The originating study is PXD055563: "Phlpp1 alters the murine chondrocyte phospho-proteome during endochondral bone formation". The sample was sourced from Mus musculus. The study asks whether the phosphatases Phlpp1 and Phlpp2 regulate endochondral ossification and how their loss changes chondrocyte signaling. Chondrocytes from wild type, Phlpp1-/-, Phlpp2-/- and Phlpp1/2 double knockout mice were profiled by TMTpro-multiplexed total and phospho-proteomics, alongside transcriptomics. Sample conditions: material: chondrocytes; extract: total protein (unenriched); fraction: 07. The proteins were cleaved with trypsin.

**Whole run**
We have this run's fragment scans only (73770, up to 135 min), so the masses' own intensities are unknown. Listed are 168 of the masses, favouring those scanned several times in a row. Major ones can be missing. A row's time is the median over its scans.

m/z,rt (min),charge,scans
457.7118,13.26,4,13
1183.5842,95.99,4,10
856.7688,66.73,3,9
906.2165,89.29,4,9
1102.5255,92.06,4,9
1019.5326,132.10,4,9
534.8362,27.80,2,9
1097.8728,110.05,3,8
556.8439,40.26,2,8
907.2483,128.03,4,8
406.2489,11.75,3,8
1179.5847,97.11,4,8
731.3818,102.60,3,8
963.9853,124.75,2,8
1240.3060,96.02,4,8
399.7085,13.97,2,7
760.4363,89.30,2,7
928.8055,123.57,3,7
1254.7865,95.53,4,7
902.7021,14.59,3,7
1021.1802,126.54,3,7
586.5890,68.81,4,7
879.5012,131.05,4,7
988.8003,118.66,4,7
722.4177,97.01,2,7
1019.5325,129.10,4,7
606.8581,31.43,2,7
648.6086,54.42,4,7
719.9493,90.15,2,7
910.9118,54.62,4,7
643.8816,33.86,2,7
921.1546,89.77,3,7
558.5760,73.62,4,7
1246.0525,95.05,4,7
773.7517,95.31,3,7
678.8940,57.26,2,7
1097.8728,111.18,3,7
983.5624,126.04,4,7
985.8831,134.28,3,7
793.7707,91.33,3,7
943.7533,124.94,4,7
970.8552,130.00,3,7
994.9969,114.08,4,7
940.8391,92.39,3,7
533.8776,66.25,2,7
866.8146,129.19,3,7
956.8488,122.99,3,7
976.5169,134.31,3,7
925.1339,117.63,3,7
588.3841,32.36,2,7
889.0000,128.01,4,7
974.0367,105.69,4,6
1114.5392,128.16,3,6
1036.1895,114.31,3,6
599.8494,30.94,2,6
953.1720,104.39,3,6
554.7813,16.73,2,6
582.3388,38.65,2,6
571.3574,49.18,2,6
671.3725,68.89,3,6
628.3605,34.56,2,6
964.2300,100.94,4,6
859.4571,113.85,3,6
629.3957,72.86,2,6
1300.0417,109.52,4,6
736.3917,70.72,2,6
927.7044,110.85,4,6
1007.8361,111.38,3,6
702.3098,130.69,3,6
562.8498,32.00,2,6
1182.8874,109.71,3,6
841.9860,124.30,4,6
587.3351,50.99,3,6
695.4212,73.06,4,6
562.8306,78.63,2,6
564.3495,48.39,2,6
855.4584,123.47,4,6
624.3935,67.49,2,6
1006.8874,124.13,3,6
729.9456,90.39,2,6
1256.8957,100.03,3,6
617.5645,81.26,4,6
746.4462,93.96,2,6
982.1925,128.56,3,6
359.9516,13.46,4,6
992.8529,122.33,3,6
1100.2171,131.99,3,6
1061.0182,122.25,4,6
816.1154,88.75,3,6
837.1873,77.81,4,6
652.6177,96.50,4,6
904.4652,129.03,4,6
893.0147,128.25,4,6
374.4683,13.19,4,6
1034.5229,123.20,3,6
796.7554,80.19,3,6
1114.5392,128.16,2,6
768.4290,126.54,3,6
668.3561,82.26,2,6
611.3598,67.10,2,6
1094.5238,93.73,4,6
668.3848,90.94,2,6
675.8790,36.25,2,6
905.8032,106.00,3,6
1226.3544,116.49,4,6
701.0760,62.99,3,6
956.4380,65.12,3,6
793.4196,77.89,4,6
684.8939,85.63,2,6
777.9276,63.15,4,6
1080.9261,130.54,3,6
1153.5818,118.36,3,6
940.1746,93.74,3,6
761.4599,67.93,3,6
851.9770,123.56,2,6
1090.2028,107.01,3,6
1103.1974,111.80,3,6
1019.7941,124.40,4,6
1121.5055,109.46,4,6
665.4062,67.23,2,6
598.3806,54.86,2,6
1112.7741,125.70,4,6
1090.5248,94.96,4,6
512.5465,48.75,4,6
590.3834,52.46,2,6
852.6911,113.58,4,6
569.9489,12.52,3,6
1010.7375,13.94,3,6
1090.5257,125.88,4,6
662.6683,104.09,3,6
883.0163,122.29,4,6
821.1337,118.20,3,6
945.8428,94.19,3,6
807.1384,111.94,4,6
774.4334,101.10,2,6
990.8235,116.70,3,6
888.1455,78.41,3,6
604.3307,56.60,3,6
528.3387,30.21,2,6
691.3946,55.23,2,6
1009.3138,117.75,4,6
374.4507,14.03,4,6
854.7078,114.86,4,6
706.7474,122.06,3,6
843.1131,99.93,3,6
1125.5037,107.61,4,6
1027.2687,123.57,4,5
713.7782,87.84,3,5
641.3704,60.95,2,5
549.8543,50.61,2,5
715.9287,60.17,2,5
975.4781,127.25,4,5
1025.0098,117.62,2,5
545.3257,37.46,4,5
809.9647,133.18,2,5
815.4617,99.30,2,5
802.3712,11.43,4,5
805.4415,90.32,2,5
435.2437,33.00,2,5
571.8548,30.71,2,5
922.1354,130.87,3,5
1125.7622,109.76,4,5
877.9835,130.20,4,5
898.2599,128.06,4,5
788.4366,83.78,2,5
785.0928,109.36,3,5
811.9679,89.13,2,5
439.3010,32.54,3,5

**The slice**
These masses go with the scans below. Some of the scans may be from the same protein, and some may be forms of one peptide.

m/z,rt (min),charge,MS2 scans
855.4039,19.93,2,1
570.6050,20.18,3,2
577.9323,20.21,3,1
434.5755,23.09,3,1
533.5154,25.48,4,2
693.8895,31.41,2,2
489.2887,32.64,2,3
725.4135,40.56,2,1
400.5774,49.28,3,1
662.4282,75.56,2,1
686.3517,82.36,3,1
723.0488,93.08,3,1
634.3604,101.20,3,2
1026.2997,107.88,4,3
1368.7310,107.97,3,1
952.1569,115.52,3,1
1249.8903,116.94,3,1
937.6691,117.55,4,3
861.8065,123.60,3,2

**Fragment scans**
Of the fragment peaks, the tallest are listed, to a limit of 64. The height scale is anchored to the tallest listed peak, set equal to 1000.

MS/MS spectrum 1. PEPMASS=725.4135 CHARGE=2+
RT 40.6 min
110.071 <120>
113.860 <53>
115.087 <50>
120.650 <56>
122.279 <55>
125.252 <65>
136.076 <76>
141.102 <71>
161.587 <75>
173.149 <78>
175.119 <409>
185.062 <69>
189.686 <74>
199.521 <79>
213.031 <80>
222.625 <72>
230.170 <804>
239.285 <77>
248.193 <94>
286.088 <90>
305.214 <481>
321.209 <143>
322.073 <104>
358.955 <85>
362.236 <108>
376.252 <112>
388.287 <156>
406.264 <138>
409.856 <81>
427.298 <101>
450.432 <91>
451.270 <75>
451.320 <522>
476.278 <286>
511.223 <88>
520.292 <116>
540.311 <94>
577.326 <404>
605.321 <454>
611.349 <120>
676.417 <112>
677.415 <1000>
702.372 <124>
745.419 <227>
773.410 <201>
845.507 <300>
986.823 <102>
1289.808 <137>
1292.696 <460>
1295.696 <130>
Assignments: 451.320 is y1, 677.415 is y3, 845.507 is y5, 362.236 is b1, 476.278 is b2, 605.321 is b3, 702.372 is b4, 773.410 is b5, 577.326 is a3, 745.419 is a5, 305.214 is cleaved tag
Peptide call: [TMTpro]-GNEPAPEK[TMTpro]
ID confidence: secure
Close rivals: n/a
Protein: Stromal membrane-associated protein 2 (Smap2, Q7TN29)

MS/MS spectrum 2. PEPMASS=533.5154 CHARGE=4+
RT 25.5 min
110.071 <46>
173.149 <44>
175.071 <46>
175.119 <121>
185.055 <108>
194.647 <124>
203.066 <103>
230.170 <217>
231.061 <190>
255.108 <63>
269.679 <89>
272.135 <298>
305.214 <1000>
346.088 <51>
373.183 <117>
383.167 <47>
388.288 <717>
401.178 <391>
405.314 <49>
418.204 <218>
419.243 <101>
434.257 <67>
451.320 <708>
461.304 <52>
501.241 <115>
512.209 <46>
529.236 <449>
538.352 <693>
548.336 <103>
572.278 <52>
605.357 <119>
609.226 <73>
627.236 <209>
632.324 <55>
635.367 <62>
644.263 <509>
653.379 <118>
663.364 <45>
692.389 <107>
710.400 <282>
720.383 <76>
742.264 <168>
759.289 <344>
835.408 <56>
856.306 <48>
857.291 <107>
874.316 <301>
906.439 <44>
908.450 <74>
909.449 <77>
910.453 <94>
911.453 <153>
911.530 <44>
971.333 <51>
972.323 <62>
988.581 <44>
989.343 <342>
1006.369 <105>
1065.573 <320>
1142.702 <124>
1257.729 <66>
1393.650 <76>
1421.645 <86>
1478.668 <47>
Assignments: 451.320 is y1, 538.352 is y2, 269.679 is y2++, 653.379 is y3, 710.400 is y4, 1142.702 is y5, 1257.729 is y6, 272.135 is b2, 401.178 is b3, 529.236 is b4, 644.263 is b5, 759.289 is b6, 874.316 is b7, 989.343 is b8, 1421.645 is b9, 1478.668 is b10, 635.367 is y3-H2O, 692.389 is y4-H2O, 255.108 is b2-NH3, 383.167 is b3-H2O, 512.209 is b4-NH3, 627.236 is b5-NH3, 742.264 is b6-NH3, 856.306 is b7-H2O, 857.291 is b7-NH3, 971.333 is b8-H2O, 972.323 is b8-NH3, 373.183 is a3, 501.241 is a4, 1393.650 is a9, 175.071 is int DS-CO, 185.055 is int DS-H2O, 203.066 is int DS, 231.061 is int DD, 346.088 is int DDD, 548.336 is int DK[TMTpro], 605.357 is int DK[TMTpro]G, 663.364 is int DDK[TMTpro], 720.383 is int DDK[TMTpro]G, 305.214 is cleaved tag
Peptide call: RDEQDDDDK[TMTpro]GDSK[TMTpro]
ID confidence: secure
Close rivals: n/a
Protein: Golgi phosphoprotein 3 (Golph3, Q9CRA5)

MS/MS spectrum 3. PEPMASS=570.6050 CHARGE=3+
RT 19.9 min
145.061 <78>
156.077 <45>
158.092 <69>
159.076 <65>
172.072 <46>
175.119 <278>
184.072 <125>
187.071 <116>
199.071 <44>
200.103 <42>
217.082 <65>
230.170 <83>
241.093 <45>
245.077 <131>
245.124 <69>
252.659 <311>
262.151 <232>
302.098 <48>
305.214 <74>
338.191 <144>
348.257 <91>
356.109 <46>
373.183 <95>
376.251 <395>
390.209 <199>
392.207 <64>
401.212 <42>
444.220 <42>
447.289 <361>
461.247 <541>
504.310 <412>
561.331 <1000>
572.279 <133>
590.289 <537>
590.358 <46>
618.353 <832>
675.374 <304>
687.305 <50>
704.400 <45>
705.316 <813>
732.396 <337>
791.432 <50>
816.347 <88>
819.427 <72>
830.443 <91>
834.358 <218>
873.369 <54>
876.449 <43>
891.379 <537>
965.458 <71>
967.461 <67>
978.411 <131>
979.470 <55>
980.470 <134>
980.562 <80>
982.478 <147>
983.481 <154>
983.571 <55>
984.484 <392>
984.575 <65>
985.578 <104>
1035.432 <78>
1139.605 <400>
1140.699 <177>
Assignments: 175.119 is y1, 262.151 is y2, 390.209 is y3, 461.247 is y4, 590.289 is y5, 705.316 is y6, 834.358 is y7, 891.379 is y8, 978.411 is y9, 1035.432 is y10, 376.251 is b1, 447.289 is b2, 504.310 is b3, 561.331 is b4, 618.353 is b5, 675.374 is b6, 732.396 is b7, 819.427 is b8, 876.449 is b9, 158.092 is y1-NH3, 245.124 is y2-NH3, 373.183 is y3-NH3, 444.220 is y4-NH3, 572.279 is y5-H2O, 687.305 is y6-H2O, 816.347 is y7-H2O, 873.369 is y8-H2O, 348.257 is a1, 590.358 is a5, 704.400 is a7, 791.432 is a8, 145.061 is int GS, 159.076 is int GE-CO, 172.072 is int GGG, 187.071 is int GE, 200.103 is int AQ, 217.082 is int ED-CO, 245.077 is int ED, 302.098 is int GED, 305.214 is cleaved tag
Peptide call: [TMTpro]-AAGGGGGSGEDEAQSR
ID confidence: secure
Close rivals: n/a
Protein: Golgi phosphoprotein 3 (Golph3, Q9CRA5)

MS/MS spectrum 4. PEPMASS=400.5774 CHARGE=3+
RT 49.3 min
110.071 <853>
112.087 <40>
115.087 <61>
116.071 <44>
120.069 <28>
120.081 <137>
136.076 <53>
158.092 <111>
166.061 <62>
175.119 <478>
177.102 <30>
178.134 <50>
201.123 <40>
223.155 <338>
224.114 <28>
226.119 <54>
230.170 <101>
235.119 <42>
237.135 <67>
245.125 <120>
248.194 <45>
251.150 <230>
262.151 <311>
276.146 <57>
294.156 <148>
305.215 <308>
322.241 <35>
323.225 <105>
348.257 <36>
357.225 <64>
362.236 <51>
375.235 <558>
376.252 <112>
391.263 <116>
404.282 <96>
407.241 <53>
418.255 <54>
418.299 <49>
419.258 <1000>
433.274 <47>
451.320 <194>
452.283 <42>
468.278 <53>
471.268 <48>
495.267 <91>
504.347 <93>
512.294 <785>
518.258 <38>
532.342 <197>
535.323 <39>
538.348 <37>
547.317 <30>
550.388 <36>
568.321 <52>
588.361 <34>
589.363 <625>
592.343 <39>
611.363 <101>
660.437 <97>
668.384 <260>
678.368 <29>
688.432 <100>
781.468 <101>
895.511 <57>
Assignments: 175.119 is y1, 262.151 is y2, 375.235 is y3, 512.294 is y4, 611.363 is y5, 668.384 is y6, 781.468 is y7, 419.258 is b1, 532.342 is b2, 589.363 is b3, 688.432 is b4, 158.092 is y1-NH3, 245.125 is y2-NH3, 357.225 is y3-H2O, 495.267 is y4-NH3, 391.263 is a1, 504.347 is a2, 660.437 is a4, 201.123 is int IS, 223.155 is int HI-CO, 237.135 is int VH, 251.150 is int HI, 294.156 is int GVH, 407.241 is int LGVH, 110.071 is imm H, 112.087 is imm R-NH3, 305.215 is cleaved tag
Peptide call: [TMTpro]-NLGVHISR
ID confidence: secure
Close rivals: n/a
Protein: Stromal membrane-associated protein 2 (Smap2, Q7TN29) (or a close relative)

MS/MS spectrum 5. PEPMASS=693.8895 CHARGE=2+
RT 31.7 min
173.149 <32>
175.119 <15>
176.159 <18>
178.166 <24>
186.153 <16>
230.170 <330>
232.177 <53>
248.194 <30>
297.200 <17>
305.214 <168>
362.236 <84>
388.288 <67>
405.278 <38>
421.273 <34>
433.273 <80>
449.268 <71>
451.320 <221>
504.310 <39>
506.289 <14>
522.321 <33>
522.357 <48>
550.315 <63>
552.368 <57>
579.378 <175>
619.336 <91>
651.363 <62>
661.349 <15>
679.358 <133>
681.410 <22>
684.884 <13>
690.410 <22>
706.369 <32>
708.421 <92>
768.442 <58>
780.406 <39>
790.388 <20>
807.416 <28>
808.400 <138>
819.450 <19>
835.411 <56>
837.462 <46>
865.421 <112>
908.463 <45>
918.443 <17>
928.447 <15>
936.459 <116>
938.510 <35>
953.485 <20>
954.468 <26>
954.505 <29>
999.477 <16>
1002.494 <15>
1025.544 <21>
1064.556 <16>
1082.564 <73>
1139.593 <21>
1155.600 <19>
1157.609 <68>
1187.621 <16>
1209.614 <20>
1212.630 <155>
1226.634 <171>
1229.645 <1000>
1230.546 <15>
Assignments: 451.320 is y1, 522.357 is y2, 579.378 is y3, 708.421 is y4, 837.462 is y5, 938.510 is y6, 1025.544 is y7, 362.236 is b1, 449.268 is b2, 550.315 is b3, 679.358 is b4, 808.400 is b5, 865.421 is b6, 936.459 is b7, 690.410 is y4-H2O, 819.450 is y5-H2O, 661.349 is b4-H2O, 790.388 is b5-H2O, 918.443 is b7-H2O, 421.273 is a2, 522.321 is a3, 651.363 is a4, 780.406 is a5, 908.463 is a7, 684.884 is p-H2O++, 305.214 is cleaved tag
Peptide call: [TMTpro]-GSTEEGAK[TMTpro]
ID confidence: secure
Close rivals: n/a
Protein: Anthrax toxin receptor 1 (Antxr1, Q9CZ52)
Another precursor seems to contribute: [TMTpro]-QADSETK[TMTpro]/2 at m/z 693.89, with 504.310 is b2, 552.368 is y2, 619.336 is b3, 681.410 is y3, 706.369 is b4, 768.442 is y4, 835.411 is b5, 954.505 is y6

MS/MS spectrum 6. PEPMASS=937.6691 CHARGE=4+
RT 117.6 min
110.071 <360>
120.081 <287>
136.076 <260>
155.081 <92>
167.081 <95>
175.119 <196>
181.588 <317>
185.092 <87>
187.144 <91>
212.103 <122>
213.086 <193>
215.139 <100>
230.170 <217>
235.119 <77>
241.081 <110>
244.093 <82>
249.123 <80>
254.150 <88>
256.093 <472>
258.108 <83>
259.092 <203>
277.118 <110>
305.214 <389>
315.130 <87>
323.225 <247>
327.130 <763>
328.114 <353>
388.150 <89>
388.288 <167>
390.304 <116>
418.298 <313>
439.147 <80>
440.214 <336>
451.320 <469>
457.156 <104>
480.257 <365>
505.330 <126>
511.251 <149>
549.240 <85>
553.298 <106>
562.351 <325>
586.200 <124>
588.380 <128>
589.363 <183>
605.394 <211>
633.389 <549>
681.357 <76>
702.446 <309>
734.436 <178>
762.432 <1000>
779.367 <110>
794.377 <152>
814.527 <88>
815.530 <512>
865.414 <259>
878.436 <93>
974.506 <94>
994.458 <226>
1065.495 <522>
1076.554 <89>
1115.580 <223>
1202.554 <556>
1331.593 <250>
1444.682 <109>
Assignments: 175.119 is y1, 480.257 is y4, 794.377 is y7, 865.414 is y8, 994.458 is y9, 1065.495 is y10, 1202.554 is y11, 1331.593 is y12, 1444.682 is y13, 418.298 is b1, 505.330 is b2, 562.351 is b3, 633.389 is b4, 762.432 is b5, 974.506 is b7, 390.304 is a1, 605.394 is a4, 734.436 is a5, 185.092 is int PD-CO, 213.086 is int PD, 241.081 is int EE-H2O, 244.093 is int QD, 249.123 is int EF-CO, 258.108 is int QE, 259.092 is int EE, 277.118 is int EF, 315.130 is int AQD, 328.114 is int PDD, 457.156 is int EPDD, 586.200 is int PDDEE, 110.071 is imm H, 120.081 is imm F, 136.076 is imm Y, 305.214 is cleaved tag
Peptide call: [TMTpro]-LSGAEPDDEEYQEFEEMLEHAEAAQDFASR
ID confidence: secure
Close rivals: n/a
Protein: Vacuole membrane protein 1 (Vmp1, Q99KU0)

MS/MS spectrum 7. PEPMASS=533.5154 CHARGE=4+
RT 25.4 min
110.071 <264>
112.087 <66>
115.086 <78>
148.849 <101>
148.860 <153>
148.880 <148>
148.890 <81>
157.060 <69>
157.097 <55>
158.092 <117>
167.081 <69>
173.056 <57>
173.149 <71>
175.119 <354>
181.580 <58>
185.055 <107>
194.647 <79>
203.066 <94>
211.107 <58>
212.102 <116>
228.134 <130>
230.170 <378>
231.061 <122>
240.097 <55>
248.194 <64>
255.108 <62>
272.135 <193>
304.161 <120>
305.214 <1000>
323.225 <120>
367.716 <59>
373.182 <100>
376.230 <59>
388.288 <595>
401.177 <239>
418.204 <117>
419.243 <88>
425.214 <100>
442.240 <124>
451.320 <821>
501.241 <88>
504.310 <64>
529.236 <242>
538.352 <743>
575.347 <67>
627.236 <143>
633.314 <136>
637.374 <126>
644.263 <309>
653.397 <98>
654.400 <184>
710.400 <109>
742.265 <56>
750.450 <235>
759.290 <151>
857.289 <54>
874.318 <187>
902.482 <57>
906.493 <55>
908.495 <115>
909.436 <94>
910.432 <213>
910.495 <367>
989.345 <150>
Same precursor as scan 2 and at about the same time. Recurring here: that scan's b4, b5, b6, b7, b8, y1, y2 and y4.
Assignments: 451.320 is y1, 538.352 is y2, 710.400 is y4, 272.135 is b2, 401.177 is b3, 529.236 is b4, 644.263 is b5, 759.290 is b6, 874.318 is b7, 989.345 is b8, 255.108 is b2-NH3, 627.236 is b5-NH3, 742.265 is b6-NH3, 857.289 is b7-NH3, 373.182 is a3, 501.241 is a4, 112.087 is imm R-NH3, 305.214 is cleaved tag
Peptide call: RDEQDDDDK[TMTpro]GDSK[TMTpro]
ID confidence: secure
Close rivals: n/a
Protein: Golgi phosphoprotein 3 (Golph3, Q9CRA5)

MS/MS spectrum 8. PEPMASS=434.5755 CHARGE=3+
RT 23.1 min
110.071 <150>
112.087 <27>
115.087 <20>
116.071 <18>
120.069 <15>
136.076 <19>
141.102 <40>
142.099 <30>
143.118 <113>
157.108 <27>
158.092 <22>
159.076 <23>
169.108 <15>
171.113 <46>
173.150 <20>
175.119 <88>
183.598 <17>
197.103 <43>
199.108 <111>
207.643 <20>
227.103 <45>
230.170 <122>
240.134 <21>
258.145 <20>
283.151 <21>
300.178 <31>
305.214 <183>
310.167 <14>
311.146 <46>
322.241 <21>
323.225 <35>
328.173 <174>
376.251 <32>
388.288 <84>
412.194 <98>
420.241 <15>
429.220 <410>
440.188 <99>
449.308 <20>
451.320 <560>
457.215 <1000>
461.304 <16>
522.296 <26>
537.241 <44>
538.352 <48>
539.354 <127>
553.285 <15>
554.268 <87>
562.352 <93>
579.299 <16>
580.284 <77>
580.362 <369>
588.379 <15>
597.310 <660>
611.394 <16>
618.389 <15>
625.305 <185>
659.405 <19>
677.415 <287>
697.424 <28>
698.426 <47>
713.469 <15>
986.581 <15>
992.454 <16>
Relative to scan 1, this peptide measures about 148.11 Da lighter. Shared peaks include that scan's y1 and y3. Shifted by that mass: that scan's b2 to 328.173 (b3 here), b3 to 457.215 (b4 here), b4 to 554.268 (b5 here), b5 to 625.305 (b6 here).
Assignments: 451.320 is y1, 580.362 is y2, 677.415 is y3, 328.173 is b3, 457.215 is b4, 554.268 is b5, 625.305 is b6, 562.352 is y2-H2O, 659.405 is y3-H2O, 197.103 is b2-NH3, 311.146 is b3-NH3, 440.188 is b4-NH3, 537.241 is b5-NH3, 300.178 is a3, 429.220 is a4, 597.310 is a6, 199.108 is int EP-CO, 227.103 is int EP, 112.087 is imm R-NH3, 305.214 is cleaved tag
Peptide call: RGNEPAPEK[TMTpro]
ID confidence: secure
Close rivals: n/a
Protein: Stromal membrane-associated protein 2 (Smap2, Q7TN29)

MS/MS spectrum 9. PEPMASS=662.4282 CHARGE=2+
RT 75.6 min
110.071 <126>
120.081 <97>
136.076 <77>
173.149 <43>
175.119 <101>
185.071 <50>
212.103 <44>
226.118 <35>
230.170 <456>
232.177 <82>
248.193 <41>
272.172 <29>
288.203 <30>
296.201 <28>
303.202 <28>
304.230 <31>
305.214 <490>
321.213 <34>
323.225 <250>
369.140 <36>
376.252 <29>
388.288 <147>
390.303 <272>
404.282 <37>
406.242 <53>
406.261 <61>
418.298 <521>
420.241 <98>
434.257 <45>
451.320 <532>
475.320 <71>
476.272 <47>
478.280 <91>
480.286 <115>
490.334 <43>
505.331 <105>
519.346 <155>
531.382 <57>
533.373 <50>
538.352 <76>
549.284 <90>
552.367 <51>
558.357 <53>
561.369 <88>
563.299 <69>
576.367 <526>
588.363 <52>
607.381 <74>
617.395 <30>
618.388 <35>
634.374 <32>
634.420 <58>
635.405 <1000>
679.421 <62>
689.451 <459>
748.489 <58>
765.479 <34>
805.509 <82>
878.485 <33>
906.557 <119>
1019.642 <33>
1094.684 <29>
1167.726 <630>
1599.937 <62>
Assignments: 451.320 is y1, 538.352 is y2, 635.405 is y3, 748.489 is y4, 805.509 is y5, 906.557 is y6, 418.298 is b1, 519.346 is b2, 576.367 is b3, 689.451 is b4, 617.395 is y3-H2O, 558.357 is b3-H2O, 390.303 is a1, 305.214 is cleaved tag
Peptide call: [TMTpro]-LTGLPSK[TMTpro]
ID confidence: secure
Close rivals: n/a
Protein: Tyrosine-protein phosphatase non-receptor type 2 (Ptpn2, Q06180)

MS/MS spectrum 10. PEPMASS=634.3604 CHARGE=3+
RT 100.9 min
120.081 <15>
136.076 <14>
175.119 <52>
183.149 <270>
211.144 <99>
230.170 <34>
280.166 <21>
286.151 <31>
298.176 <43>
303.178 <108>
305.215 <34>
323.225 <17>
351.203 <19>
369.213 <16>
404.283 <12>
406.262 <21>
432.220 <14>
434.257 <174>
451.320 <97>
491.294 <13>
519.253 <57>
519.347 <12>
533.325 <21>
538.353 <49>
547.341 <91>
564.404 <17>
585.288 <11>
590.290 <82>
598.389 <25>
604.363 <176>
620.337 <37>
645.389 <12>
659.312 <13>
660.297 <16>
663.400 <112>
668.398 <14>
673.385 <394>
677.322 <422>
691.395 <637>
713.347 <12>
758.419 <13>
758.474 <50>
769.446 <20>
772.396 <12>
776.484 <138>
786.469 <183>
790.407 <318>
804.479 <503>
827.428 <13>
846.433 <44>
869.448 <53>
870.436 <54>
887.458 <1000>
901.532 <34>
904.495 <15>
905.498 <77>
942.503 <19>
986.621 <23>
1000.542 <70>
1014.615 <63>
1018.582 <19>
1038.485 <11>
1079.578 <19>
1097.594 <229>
Assignments: 175.119 is y1, 303.178 is y2, 432.220 is y3, 519.253 is y4, 590.290 is y5, 677.322 is y6, 790.407 is y7, 887.458 is y8, 1000.542 is y9, 1097.594 is y10, 434.257 is b1, 547.341 is b2, 604.363 is b3, 691.395 is b4, 804.479 is b5, 901.532 is b6, 1014.615 is b7, 286.151 is y2-NH3, 659.312 is y6-H2O, 660.297 is y6-NH3, 772.396 is y7-H2O, 869.448 is y8-H2O, 870.436 is y8-NH3, 1079.578 is y10-H2O, 673.385 is b4-H2O, 786.469 is b5-H2O, 406.262 is a1, 519.347 is a2, 663.400 is a4, 776.484 is a5, 986.621 is a7, 183.149 is int LP-CO, 211.144 is int LP, 280.166 is int SLP-H2O, 298.176 is int SLP, 369.213 is int PLSA, 585.288 is int PLSASE, 305.215 is cleaved tag
Peptide call: [TMTpro]-ELGSLPLPLSASEQR
ID confidence: secure
Close rivals: n/a
Protein: Syntaxin-12 (Stx12, Q9ER00)

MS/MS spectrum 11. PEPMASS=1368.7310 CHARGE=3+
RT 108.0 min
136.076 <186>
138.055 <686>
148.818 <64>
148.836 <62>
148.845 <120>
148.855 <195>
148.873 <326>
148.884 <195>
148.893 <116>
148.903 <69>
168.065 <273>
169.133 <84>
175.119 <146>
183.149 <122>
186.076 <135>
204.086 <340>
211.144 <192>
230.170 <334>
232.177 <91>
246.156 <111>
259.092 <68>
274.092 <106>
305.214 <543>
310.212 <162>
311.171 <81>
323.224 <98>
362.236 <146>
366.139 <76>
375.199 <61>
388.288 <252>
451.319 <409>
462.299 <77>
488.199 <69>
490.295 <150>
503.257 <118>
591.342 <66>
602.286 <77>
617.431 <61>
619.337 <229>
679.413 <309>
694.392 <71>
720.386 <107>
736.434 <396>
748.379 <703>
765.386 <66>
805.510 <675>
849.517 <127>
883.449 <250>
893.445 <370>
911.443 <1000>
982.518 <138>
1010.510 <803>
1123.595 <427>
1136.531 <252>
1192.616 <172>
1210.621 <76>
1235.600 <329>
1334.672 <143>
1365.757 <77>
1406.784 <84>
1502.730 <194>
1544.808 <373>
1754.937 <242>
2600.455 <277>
Assignments: 451.319 is y1, 679.413 is y3, 736.434 is y4, 849.517 is y5, 2600.455 is y20, 362.236 is b1, 490.295 is b2, 619.337 is b3, 748.379 is b4, 911.443 is b5, 1010.510 is b6, 1123.595 is b7, 1210.621 is b8, 1502.730 is b10, 1192.616 is b8-H2O, 462.299 is a2, 591.342 is a3, 720.386 is a4, 883.449 is a5, 982.518 is a6, 259.092 is int EE, 310.212 is int PVI, 311.171 is int PVN, 136.076 is imm Y, 305.214 is cleaved tag
Peptide call: [TMTpro]-GQEEYVLSYEPVNQQEVNYTRPVIILGPMK[TMTpro] selected as M+2
ID confidence: uncertain
Close rivals: [TMTpro]-GQEEYVLSYEPVN[Deamidated]QQEVNYTRPVIILGPMK[TMTpro] selected as M+1 (outside chance); [TMTpro]-GQEEYVLSYEPVNQQEVN[Deamidated]YTRPVIILGPMK[TMTpro] selected as M+1 (outside chance)
The extra dalton could be deamidation or an isotope peak.
Protein: Disks large homolog 1 (Dlg1, Q811D0), if the peptide is right

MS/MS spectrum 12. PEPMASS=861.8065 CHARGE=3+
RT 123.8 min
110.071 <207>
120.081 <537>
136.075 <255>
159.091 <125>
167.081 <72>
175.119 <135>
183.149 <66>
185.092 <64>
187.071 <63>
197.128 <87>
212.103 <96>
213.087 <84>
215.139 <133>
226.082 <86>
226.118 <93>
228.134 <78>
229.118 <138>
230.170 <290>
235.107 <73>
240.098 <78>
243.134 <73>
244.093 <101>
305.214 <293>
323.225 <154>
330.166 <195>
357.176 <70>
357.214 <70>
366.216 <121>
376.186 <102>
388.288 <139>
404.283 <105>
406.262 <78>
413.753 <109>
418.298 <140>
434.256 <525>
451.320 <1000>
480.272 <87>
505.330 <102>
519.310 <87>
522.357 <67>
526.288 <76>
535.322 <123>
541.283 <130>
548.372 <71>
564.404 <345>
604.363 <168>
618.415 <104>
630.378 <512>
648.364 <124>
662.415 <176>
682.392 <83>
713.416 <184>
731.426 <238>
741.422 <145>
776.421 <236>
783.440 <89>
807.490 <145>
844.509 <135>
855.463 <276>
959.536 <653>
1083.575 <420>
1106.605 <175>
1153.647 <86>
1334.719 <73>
Assignments: 451.320 is y1, 564.404 is y2, 807.490 is y4, 434.256 is b1, 630.378 is b3, 731.426 is b4, 844.509 is b5, 959.536 is b6, 1106.605 is b7, 1334.719 is b9, 713.416 is b4-H2O, 406.262 is a1, 187.071 is int DA, 197.128 is int PV, 215.139 is int TL, 226.082 is int EN-H2O, 229.118 is int LD, 243.134 is int EL, 244.093 is int EN, 330.166 is int TLD, 357.176 is int LEN, 376.186 is int LDF, 526.288 is int PVTLD, 120.081 is imm F, 305.214 is cleaved tag
Peptide call: [TMTpro]-EPVTLDFLDAELENEIK[TMTpro]
ID confidence: secure
Close rivals: n/a
Protein: Voltage-dependent calcium channel subunit alpha-2/delta-1 (Cacna2d1, O08532)

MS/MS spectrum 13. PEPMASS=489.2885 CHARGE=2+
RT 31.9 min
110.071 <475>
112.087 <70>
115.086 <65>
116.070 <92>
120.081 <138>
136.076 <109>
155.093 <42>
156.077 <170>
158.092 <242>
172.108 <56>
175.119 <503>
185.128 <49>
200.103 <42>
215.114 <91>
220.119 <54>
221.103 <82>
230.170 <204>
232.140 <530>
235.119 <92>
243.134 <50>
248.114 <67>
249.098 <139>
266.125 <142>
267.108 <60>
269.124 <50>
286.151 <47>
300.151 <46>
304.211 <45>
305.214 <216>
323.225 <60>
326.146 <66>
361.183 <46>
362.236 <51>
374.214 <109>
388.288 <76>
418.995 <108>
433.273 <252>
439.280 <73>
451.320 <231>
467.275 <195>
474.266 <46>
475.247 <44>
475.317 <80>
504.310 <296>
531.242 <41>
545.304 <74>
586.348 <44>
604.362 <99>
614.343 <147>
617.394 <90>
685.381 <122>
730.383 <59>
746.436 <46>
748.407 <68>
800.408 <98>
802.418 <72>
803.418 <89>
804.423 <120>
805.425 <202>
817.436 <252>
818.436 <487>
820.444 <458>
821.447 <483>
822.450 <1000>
Assignments: nothing assigned
Peptide call: none found

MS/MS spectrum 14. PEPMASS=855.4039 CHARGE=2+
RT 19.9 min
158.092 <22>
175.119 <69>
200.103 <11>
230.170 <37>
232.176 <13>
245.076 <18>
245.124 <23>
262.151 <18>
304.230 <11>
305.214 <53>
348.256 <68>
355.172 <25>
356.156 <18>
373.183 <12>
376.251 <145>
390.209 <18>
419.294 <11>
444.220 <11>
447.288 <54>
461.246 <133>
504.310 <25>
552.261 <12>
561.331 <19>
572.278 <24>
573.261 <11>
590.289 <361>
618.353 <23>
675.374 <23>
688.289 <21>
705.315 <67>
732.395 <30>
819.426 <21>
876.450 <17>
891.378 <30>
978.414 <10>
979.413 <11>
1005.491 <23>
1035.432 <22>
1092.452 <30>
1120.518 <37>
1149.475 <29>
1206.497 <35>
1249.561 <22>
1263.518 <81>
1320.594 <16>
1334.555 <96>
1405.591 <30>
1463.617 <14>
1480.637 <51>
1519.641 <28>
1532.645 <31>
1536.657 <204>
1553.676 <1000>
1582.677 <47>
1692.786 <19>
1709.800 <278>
The same neutral mass as scan 3, in a different charge state and at about the same time. The peaks in common include that scan's y2, y3, y4, y5, y6, y8, y9 and y10.
Assignments: 175.119 is y1, 262.151 is y2, 390.209 is y3, 461.246 is y4, 590.289 is y5, 705.315 is y6, 891.378 is y8, 978.414 is y9, 1035.432 is y10, 1092.452 is y11, 1149.475 is y12, 1206.497 is y13, 1263.518 is y14, 1334.555 is y15, 376.251 is b1, 447.288 is b2, 504.310 is b3, 561.331 is b4, 618.353 is b5, 675.374 is b6, 732.395 is b7, 819.426 is b8, 876.450 is b9, 1005.491 is b10, 1120.518 is b11, 1249.561 is b12, 1320.594 is b13, 158.092 is y1-NH3, 245.124 is y2-NH3, 373.183 is y3-NH3, 444.220 is y4-NH3, 572.278 is y5-H2O, 573.261 is y5-NH3, 688.289 is y6-NH3, 348.256 is a1, 419.294 is a2, 1709.800 is p, 200.103 is int AQ, 245.076 is int ED, 305.214 is cleaved tag, 979.413 is y9 iso1
Peptide call: [TMTpro]-AAGGGGGSGEDEAQSR
ID confidence: secure
Close rivals: n/a
Protein: Golgi phosphoprotein 3 (Golph3, Q9CRA5)

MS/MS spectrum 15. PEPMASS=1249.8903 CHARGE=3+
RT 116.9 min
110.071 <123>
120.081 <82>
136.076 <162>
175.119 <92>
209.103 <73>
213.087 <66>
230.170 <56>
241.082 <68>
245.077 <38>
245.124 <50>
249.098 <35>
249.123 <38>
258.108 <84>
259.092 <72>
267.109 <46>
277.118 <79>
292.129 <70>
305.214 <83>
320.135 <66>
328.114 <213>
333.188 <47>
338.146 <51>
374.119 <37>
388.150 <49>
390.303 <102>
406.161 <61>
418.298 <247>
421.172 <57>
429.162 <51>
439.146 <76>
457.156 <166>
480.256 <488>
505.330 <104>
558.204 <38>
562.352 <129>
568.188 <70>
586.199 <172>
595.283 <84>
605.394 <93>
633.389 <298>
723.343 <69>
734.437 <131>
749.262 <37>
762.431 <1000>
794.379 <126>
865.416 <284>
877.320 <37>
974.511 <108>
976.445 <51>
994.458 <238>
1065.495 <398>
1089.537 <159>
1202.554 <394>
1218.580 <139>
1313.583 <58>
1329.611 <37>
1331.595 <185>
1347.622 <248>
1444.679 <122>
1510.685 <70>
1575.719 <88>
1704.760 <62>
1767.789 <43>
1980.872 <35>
Same neutral mass as scan 6, at another charge. The peaks in common include that scan's y4, y7, y8, y9, y10, y11, y12 and y13.
Assignments: 175.119 is y1, 333.188 is y3, 480.256 is y4, 595.283 is y5, 723.343 is y6, 794.379 is y7, 865.416 is y8, 994.458 is y9, 1065.495 is y10, 1202.554 is y11, 1331.595 is y12, 1444.679 is y13, 1575.719 is y14, 1704.760 is y15, 1980.872 is y17, 418.298 is b1, 505.330 is b2, 562.352 is b3, 633.389 is b4, 762.431 is b5, 974.511 is b7, 1089.537 is b8, 1218.580 is b9, 1347.622 is b10, 1510.685 is b11, 1767.789 is b13, 245.124 is y2-NH3, 976.445 is y9-H2O, 1313.583 is y12-H2O, 1329.611 is b10-H2O, 390.303 is a1, 605.394 is a4, 734.437 is a5, 209.103 is int HA, 213.087 is int PD, 241.082 is int EE-H2O, 245.077 is int DE, 249.098 is int EH-H2O, 249.123 is int EF-CO, 258.108 is int QE, 259.092 is int EE, 267.109 is int EH, 277.118 is int EF, 292.129 is int YQ, 320.135 is int EHA-H2O, 328.114 is int PDD, 338.146 is int EHA, 374.119 is int DEE, 388.150 is int EFE-H2O, 406.161 is int EFE, 421.172 is int EYQ, 457.156 is int EPDD, 586.199 is int PDDEE, 749.262 is int PDDEEY, 110.071 is imm H, 120.081 is imm F, 136.076 is imm Y, 305.214 is cleaved tag
Peptide call: [TMTpro]-LSGAEPDDEEYQEFEEMLEHAEAAQDFASR
ID confidence: secure
Close rivals: n/a
Protein: Vacuole membrane protein 1 (Vmp1, Q99KU0)

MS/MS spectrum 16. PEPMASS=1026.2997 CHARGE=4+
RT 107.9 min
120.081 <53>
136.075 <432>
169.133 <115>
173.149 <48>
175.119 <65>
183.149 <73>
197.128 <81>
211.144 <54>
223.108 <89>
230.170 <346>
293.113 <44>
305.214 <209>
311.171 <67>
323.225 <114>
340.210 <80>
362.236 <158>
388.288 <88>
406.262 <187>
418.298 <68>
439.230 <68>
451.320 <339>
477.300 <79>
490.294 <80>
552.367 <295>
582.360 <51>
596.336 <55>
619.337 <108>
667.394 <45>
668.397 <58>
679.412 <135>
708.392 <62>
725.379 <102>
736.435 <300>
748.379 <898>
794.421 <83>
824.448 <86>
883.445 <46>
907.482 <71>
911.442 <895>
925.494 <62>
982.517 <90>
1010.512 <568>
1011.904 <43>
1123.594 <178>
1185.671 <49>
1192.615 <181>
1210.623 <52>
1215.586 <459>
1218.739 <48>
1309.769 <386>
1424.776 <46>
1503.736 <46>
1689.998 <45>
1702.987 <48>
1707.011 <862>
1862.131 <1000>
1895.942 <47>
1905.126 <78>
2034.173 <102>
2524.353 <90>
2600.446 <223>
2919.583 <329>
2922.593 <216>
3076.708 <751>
Assignments: 451.320 is y1, 582.360 is y2, 679.412 is y3, 340.210 is y3++, 736.435 is y4, 1905.126 is y14, 2034.173 is y15, 2600.446 is y20, 362.236 is b1, 490.294 is b2, 619.337 is b3, 748.379 is b4, 911.442 is b5, 1010.512 is b6, 1123.594 is b7, 1210.623 is b8, 1192.615 is b8-H2O, 883.445 is a5, 982.517 is a6, 311.171 is int PVN, 439.230 is int PVNQ, 136.075 is imm Y, 305.214 is cleaved tag
Peptide call: [TMTpro]-GQEEYVLSYEPVNQQEVNYTRPVIILGPMK[TMTpro]
ID confidence: secure
Close rivals: n/a
Protein: Disks large homolog 1 (Dlg1, Q811D0)

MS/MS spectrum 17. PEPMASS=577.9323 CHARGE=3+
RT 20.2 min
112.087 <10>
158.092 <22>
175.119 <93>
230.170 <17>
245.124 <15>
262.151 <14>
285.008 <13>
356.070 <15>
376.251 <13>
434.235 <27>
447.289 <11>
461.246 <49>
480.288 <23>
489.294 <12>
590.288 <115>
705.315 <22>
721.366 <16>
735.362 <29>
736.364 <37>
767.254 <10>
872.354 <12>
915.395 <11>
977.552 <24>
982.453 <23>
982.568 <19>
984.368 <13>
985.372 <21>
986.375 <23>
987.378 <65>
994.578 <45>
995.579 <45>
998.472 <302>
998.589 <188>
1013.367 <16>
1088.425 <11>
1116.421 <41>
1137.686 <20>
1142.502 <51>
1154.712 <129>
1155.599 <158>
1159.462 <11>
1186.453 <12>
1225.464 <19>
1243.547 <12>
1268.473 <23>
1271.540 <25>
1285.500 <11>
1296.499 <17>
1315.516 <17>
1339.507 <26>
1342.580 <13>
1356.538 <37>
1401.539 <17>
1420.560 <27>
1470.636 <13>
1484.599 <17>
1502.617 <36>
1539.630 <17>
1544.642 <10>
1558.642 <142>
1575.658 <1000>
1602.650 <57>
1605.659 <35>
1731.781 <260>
Compared with scan 14, the neutral mass is about 21.98 Da heavier. The peaks in common include scan 14's b1, b2, y1, y2, y4, y5 and y6. Shifted by that mass: that scan's b11 to 1142.502, b12 to 1271.540, b13 to 1342.580, y14 to 1285.500, y15 to 1356.538.
Assignments: 175.119 is y1, 262.151 is y2, 461.246 is y4, 590.288 is y5, 705.315 is y6, 1285.500 is y14, 1356.538 is y15, 376.251 is b1, 447.289 is b2, 1142.502 is b11, 1271.540 is b12, 1342.580 is b13, 1470.636 is b14, 158.092 is y1-NH3, 245.124 is y2-NH3, 1268.473 is y14-NH3, 1339.507 is y15-NH3, 1243.547 is a12, 1731.781 is p, 112.087 is imm R-NH3
Peptide call: [TMTpro]-AAGGGGGSGEDEAQSR and a sodium ion in place of a proton (+21.982 Da), position not fixed by the fragments
ID confidence: probable
Close rivals: n/a
Protein: Golgi phosphoprotein 3 (Golph3, Q9CRA5)

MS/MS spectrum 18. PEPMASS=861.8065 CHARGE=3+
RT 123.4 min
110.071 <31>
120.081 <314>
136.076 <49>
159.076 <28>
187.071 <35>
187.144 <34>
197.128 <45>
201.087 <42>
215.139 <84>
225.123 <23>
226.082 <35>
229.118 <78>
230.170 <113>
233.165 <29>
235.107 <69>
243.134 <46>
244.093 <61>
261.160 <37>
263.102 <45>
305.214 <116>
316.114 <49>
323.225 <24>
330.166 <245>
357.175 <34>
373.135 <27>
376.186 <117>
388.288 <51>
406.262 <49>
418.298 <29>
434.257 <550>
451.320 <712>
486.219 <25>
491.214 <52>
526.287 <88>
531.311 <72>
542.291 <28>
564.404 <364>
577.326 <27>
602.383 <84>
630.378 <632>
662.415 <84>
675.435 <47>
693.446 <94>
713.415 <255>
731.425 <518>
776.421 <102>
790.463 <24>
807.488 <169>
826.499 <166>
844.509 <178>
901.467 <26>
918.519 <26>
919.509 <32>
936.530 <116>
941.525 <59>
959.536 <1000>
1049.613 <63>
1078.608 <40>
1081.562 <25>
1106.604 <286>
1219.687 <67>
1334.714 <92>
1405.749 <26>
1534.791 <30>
The same precursor as scan 12 and at about the same time. The peaks in common include scan 12's b4, b5, b6, b7, b9, y1, y2 and y4.
Assignments: 451.320 is y1, 564.404 is y2, 693.446 is y3, 807.488 is y4, 936.530 is y5, 1049.613 is y6, 434.257 is b1, 531.311 is b2, 630.378 is b3, 731.425 is b4, 844.509 is b5, 959.536 is b6, 1106.604 is b7, 1219.687 is b8, 1334.714 is b9, 1405.749 is b10, 1534.791 is b11, 675.435 is y3-H2O, 790.463 is y4-NH3, 918.519 is y5-H2O, 919.509 is y5-NH3, 713.415 is b4-H2O, 826.499 is b5-H2O, 941.525 is b6-H2O, 406.262 is a1, 602.383 is a3, 1078.608 is a7, 159.076 is int DA-CO, 187.071 is int DA, 187.144 is int TL-CO, 197.128 is int PV, 201.087 is int AE, 215.139 is int TL, 225.123 is int EL-H2O, 226.082 is int EN-H2O, 229.118 is int LD, 233.165 is int FL-CO, 235.107 is int DF-CO, 243.134 is int EL, 244.093 is int EN, 261.160 is int FL, 263.102 is int DF, 316.114 is int DAE, 330.166 is int TLD, 357.175 is int LEN, 373.135 is int ENE, 376.186 is int LDF, 486.219 is int ELEN, 491.214 is int DFLD, 526.287 is int PVTLD, 120.081 is imm F, 305.214 is cleaved tag
Peptide call: [TMTpro]-EPVTLDFLDAELENEIK[TMTpro]
ID confidence: secure
Close rivals: n/a
Protein: Voltage-dependent calcium channel subunit alpha-2/delta-1 (Cacna2d1, O08532)

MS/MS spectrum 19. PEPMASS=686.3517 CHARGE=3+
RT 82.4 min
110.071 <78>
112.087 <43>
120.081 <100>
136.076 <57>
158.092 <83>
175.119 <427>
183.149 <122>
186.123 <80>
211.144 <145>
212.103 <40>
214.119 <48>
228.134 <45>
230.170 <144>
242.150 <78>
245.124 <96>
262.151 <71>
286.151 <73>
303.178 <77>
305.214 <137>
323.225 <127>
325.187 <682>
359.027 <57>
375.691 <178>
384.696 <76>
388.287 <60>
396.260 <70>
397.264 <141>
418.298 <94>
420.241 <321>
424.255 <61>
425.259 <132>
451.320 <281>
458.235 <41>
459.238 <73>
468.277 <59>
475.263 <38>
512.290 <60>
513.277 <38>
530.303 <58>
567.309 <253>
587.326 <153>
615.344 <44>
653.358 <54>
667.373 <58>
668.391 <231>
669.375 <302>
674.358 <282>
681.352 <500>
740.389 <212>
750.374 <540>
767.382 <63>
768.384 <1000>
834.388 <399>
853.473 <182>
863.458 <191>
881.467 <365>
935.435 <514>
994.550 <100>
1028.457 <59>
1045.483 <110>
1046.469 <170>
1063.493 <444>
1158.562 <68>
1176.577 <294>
Assignments: 175.119 is y1, 303.178 is y2, 530.303 is y4, 587.326 is y5, 674.358 is y6, 834.388 is y7, 935.435 is y8, 1063.493 is y9, 1176.577 is y10, 420.241 is b1, 567.309 is b2, 681.352 is b3, 768.384 is b4, 881.467 is b5, 994.550 is b6, 158.092 is y1-NH3, 286.151 is y2-NH3, 512.290 is y4-H2O, 513.277 is y4-NH3, 1045.483 is y9-H2O, 1046.469 is y9-NH3, 1158.562 is y10-H2O, 750.374 is b4-H2O, 863.458 is b5-H2O, 653.358 is a3, 740.389 is a4, 853.473 is a5, 228.134 is int NI, 242.150 is int IQ, 112.087 is imm R-NH3, 120.081 is imm F, 305.214 is cleaved tag
Peptide call: [TMTpro]-DFNSIIQTC[Carbamidomethyl]SGNIQR
ID confidence: secure
Close rivals: n/a
Protein: Syntaxin-12 (Stx12, Q9ER00)

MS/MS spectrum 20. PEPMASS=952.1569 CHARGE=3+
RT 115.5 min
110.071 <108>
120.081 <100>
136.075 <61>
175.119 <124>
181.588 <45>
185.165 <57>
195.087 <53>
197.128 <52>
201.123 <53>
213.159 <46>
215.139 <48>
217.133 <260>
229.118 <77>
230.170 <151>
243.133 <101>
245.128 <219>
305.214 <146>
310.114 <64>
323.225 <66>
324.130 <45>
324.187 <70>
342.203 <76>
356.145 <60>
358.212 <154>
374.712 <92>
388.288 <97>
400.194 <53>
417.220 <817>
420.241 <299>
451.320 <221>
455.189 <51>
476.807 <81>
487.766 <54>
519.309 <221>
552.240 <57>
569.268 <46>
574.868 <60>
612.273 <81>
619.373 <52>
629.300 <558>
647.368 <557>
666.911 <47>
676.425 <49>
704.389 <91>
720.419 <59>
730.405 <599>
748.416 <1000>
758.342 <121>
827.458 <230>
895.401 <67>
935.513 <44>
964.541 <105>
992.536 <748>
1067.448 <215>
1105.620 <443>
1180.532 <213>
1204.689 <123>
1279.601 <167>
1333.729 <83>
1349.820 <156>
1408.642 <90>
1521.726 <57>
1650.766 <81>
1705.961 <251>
Assignments: 175.119 is y1, 417.220 is y4, 629.300 is y6, 758.342 is y7, 895.401 is y8, 1067.448 is y10, 1180.532 is y11, 1279.601 is y12, 1408.642 is y13, 1521.726 is y14, 1650.766 is y15, 420.241 is b1, 519.309 is b2, 647.368 is b3, 748.416 is b4, 992.536 is b6, 1105.620 is b7, 1204.689 is b8, 1333.729 is b9, 400.194 is y4-NH3, 612.273 is y6-NH3, 730.405 is b4-H2O, 827.458 is b5-H2O, 619.373 is a3, 720.419 is a4, 964.541 is a6, 185.165 is int LV-CO, 195.087 is int GH, 201.123 is int VE-CO, 213.159 is int LV, 215.139 is int EL-CO, 217.133 is int PF-CO, 229.118 is int VE, 243.133 is int EL, 245.128 is int PF, 310.114 is int DGH, 324.130 is int GHE, 342.203 is int LVE, 358.212 is int PFL, 455.189 is int PDGGQ, 110.071 is imm H, 120.081 is imm F, 305.214 is cleaved tag
Peptide call: [TMTpro]-DVQTPFLVELEVLDGHEPDGGQR
ID confidence: secure
Close rivals: n/a
Protein: Acyl-coenzyme A thioesterase 2, mitochondrial (Acot2, Q9QYR9)

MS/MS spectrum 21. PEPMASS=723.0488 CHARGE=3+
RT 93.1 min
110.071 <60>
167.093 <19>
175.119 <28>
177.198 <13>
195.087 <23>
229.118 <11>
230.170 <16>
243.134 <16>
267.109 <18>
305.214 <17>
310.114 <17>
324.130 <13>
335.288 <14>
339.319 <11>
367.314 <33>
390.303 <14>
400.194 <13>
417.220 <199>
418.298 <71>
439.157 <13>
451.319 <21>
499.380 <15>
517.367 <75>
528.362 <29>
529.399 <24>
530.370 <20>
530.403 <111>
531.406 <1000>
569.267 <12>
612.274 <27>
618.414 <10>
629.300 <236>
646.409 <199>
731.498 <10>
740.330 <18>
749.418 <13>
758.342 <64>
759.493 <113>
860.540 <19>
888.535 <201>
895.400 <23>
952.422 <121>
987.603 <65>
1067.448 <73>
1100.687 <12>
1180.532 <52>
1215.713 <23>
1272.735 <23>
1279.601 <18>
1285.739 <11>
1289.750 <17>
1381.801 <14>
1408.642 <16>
Relative to scan 20, this peptide measures about 687.32 Da lighter. Shared peaks include that scan's y4, y6, y7, y8, y10, y11, y12 and y13. Shifted by that mass: scan 20's b7 to 418.298 (b1 here), b8 to 517.367 (b2 here), b9 to 646.409 (b3 here).
Assignments: 175.119 is y1, 417.220 is y4, 629.300 is y6, 758.342 is y7, 895.400 is y8, 952.422 is y9, 1067.448 is y10, 1180.532 is y11, 1279.601 is y12, 1408.642 is y13, 418.298 is b1, 517.367 is b2, 646.409 is b3, 759.493 is b4, 888.535 is b5, 987.603 is b6, 1100.687 is b7, 1215.713 is b8, 1272.735 is b9, 400.194 is y4-NH3, 612.274 is y6-NH3, 740.330 is y7-H2O, 390.303 is a1, 618.414 is a3, 731.498 is a4, 860.540 is a5, 167.093 is int GH-CO, 195.087 is int GH, 229.118 is int VE, 243.134 is int EL, 267.109 is int HE, 310.114 is int DGH, 324.130 is int GHE, 439.157 is int DGHE, 110.071 is imm H, 305.214 is cleaved tag
Peptide call: [TMTpro]-LVELEVLDGHEPDGGQR
ID confidence: secure
Close rivals: n/a
Protein: Acyl-coenzyme A thioesterase 2, mitochondrial (Acot2, Q9QYR9)

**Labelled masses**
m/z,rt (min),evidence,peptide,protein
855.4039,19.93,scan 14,[TMTpro]-AAGGGGGSGEDEAQSR,Golph3
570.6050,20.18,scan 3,[TMTpro]-AAGGGGGSGEDEAQSR,Golph3
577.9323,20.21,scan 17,[TMTpro]-AAGGGGGSGEDEAQSR with a sodium ion in place of a proton (+21.982 Da) (unlocalised),Golph3
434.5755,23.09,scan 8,RGNEPAPEK[TMTpro],Smap2
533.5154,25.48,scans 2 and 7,RDEQDDDDK[TMTpro]GDSK[TMTpro],Golph3
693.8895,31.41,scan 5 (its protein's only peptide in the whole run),[TMTpro]-GSTEEGAK[TMTpro],Antxr1 (rests on one peptide)
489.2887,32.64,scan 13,unassigned,-
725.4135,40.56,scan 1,[TMTpro]-GNEPAPEK[TMTpro],Smap2
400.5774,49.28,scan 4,[TMTpro]-NLGVHISR,Smap2 (or a close relative)
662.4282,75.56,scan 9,[TMTpro]-LTGLPSK[TMTpro],Ptpn2
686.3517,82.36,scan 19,[TMTpro]-DFNSIIQTC[Carbamidomethyl]SGNIQR,Stx12
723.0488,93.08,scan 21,[TMTpro]-LVELEVLDGHEPDGGQR,Acot2
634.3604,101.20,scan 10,[TMTpro]-ELGSLPLPLSASEQR,Stx12
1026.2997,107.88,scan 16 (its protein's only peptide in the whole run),[TMTpro]-GQEEYVLSYEPVNQQEVNYTRPVIILGPMK[TMTpro],Dlg1 (rests on one peptide)
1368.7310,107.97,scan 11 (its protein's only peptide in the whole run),[TMTpro]-GQEEYVLSYEPVNQQEVNYTRPVIILGPMK[TMTpro] selected as M+2 (uncertain),"Dlg1, if the peptide is right (rests on one peptide)"
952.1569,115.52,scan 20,[TMTpro]-DVQTPFLVELEVLDGHEPDGGQR,Acot2
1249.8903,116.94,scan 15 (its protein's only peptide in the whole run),[TMTpro]-LSGAEPDDEEYQEFEEMLEHAEAAQDFASR,Vmp1 (rests on one peptide)
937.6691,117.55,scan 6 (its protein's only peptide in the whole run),[TMTpro]-LSGAEPDDEEYQEFEEMLEHAEAAQDFASR,Vmp1 (rests on one peptide)
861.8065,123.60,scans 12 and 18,[TMTpro]-EPVTLDFLDAELENEIK[TMTpro],Cacna2d1

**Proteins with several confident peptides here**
- Scans 1, 4 and 8: 3 peptides of Stromal membrane-associated protein 2 (Smap2, Q7TN29). These scans cover residues 57-64 and 143-151 of its 428 residues. 1 of the peptides could also come from a close relative.
- Scans 2, 3, 7, 14 and 17: 2 peptides of Golgi phosphoprotein 3 (Golph3, Q9CRA5). These scans cover residues 28-56 of its 298 residues.
- Scans 10 and 19: 2 peptides of Syntaxin-12 (Stx12, Q9ER00). These scans cover residues 21-35 and 83-97 of its 274 residues.
- Scans 20 and 21: 2 peptides of Acyl-coenzyme A thioesterase 2, mitochondrial (Acot2, Q9QYR9). These scans cover residues 138-160 of its 453 residues.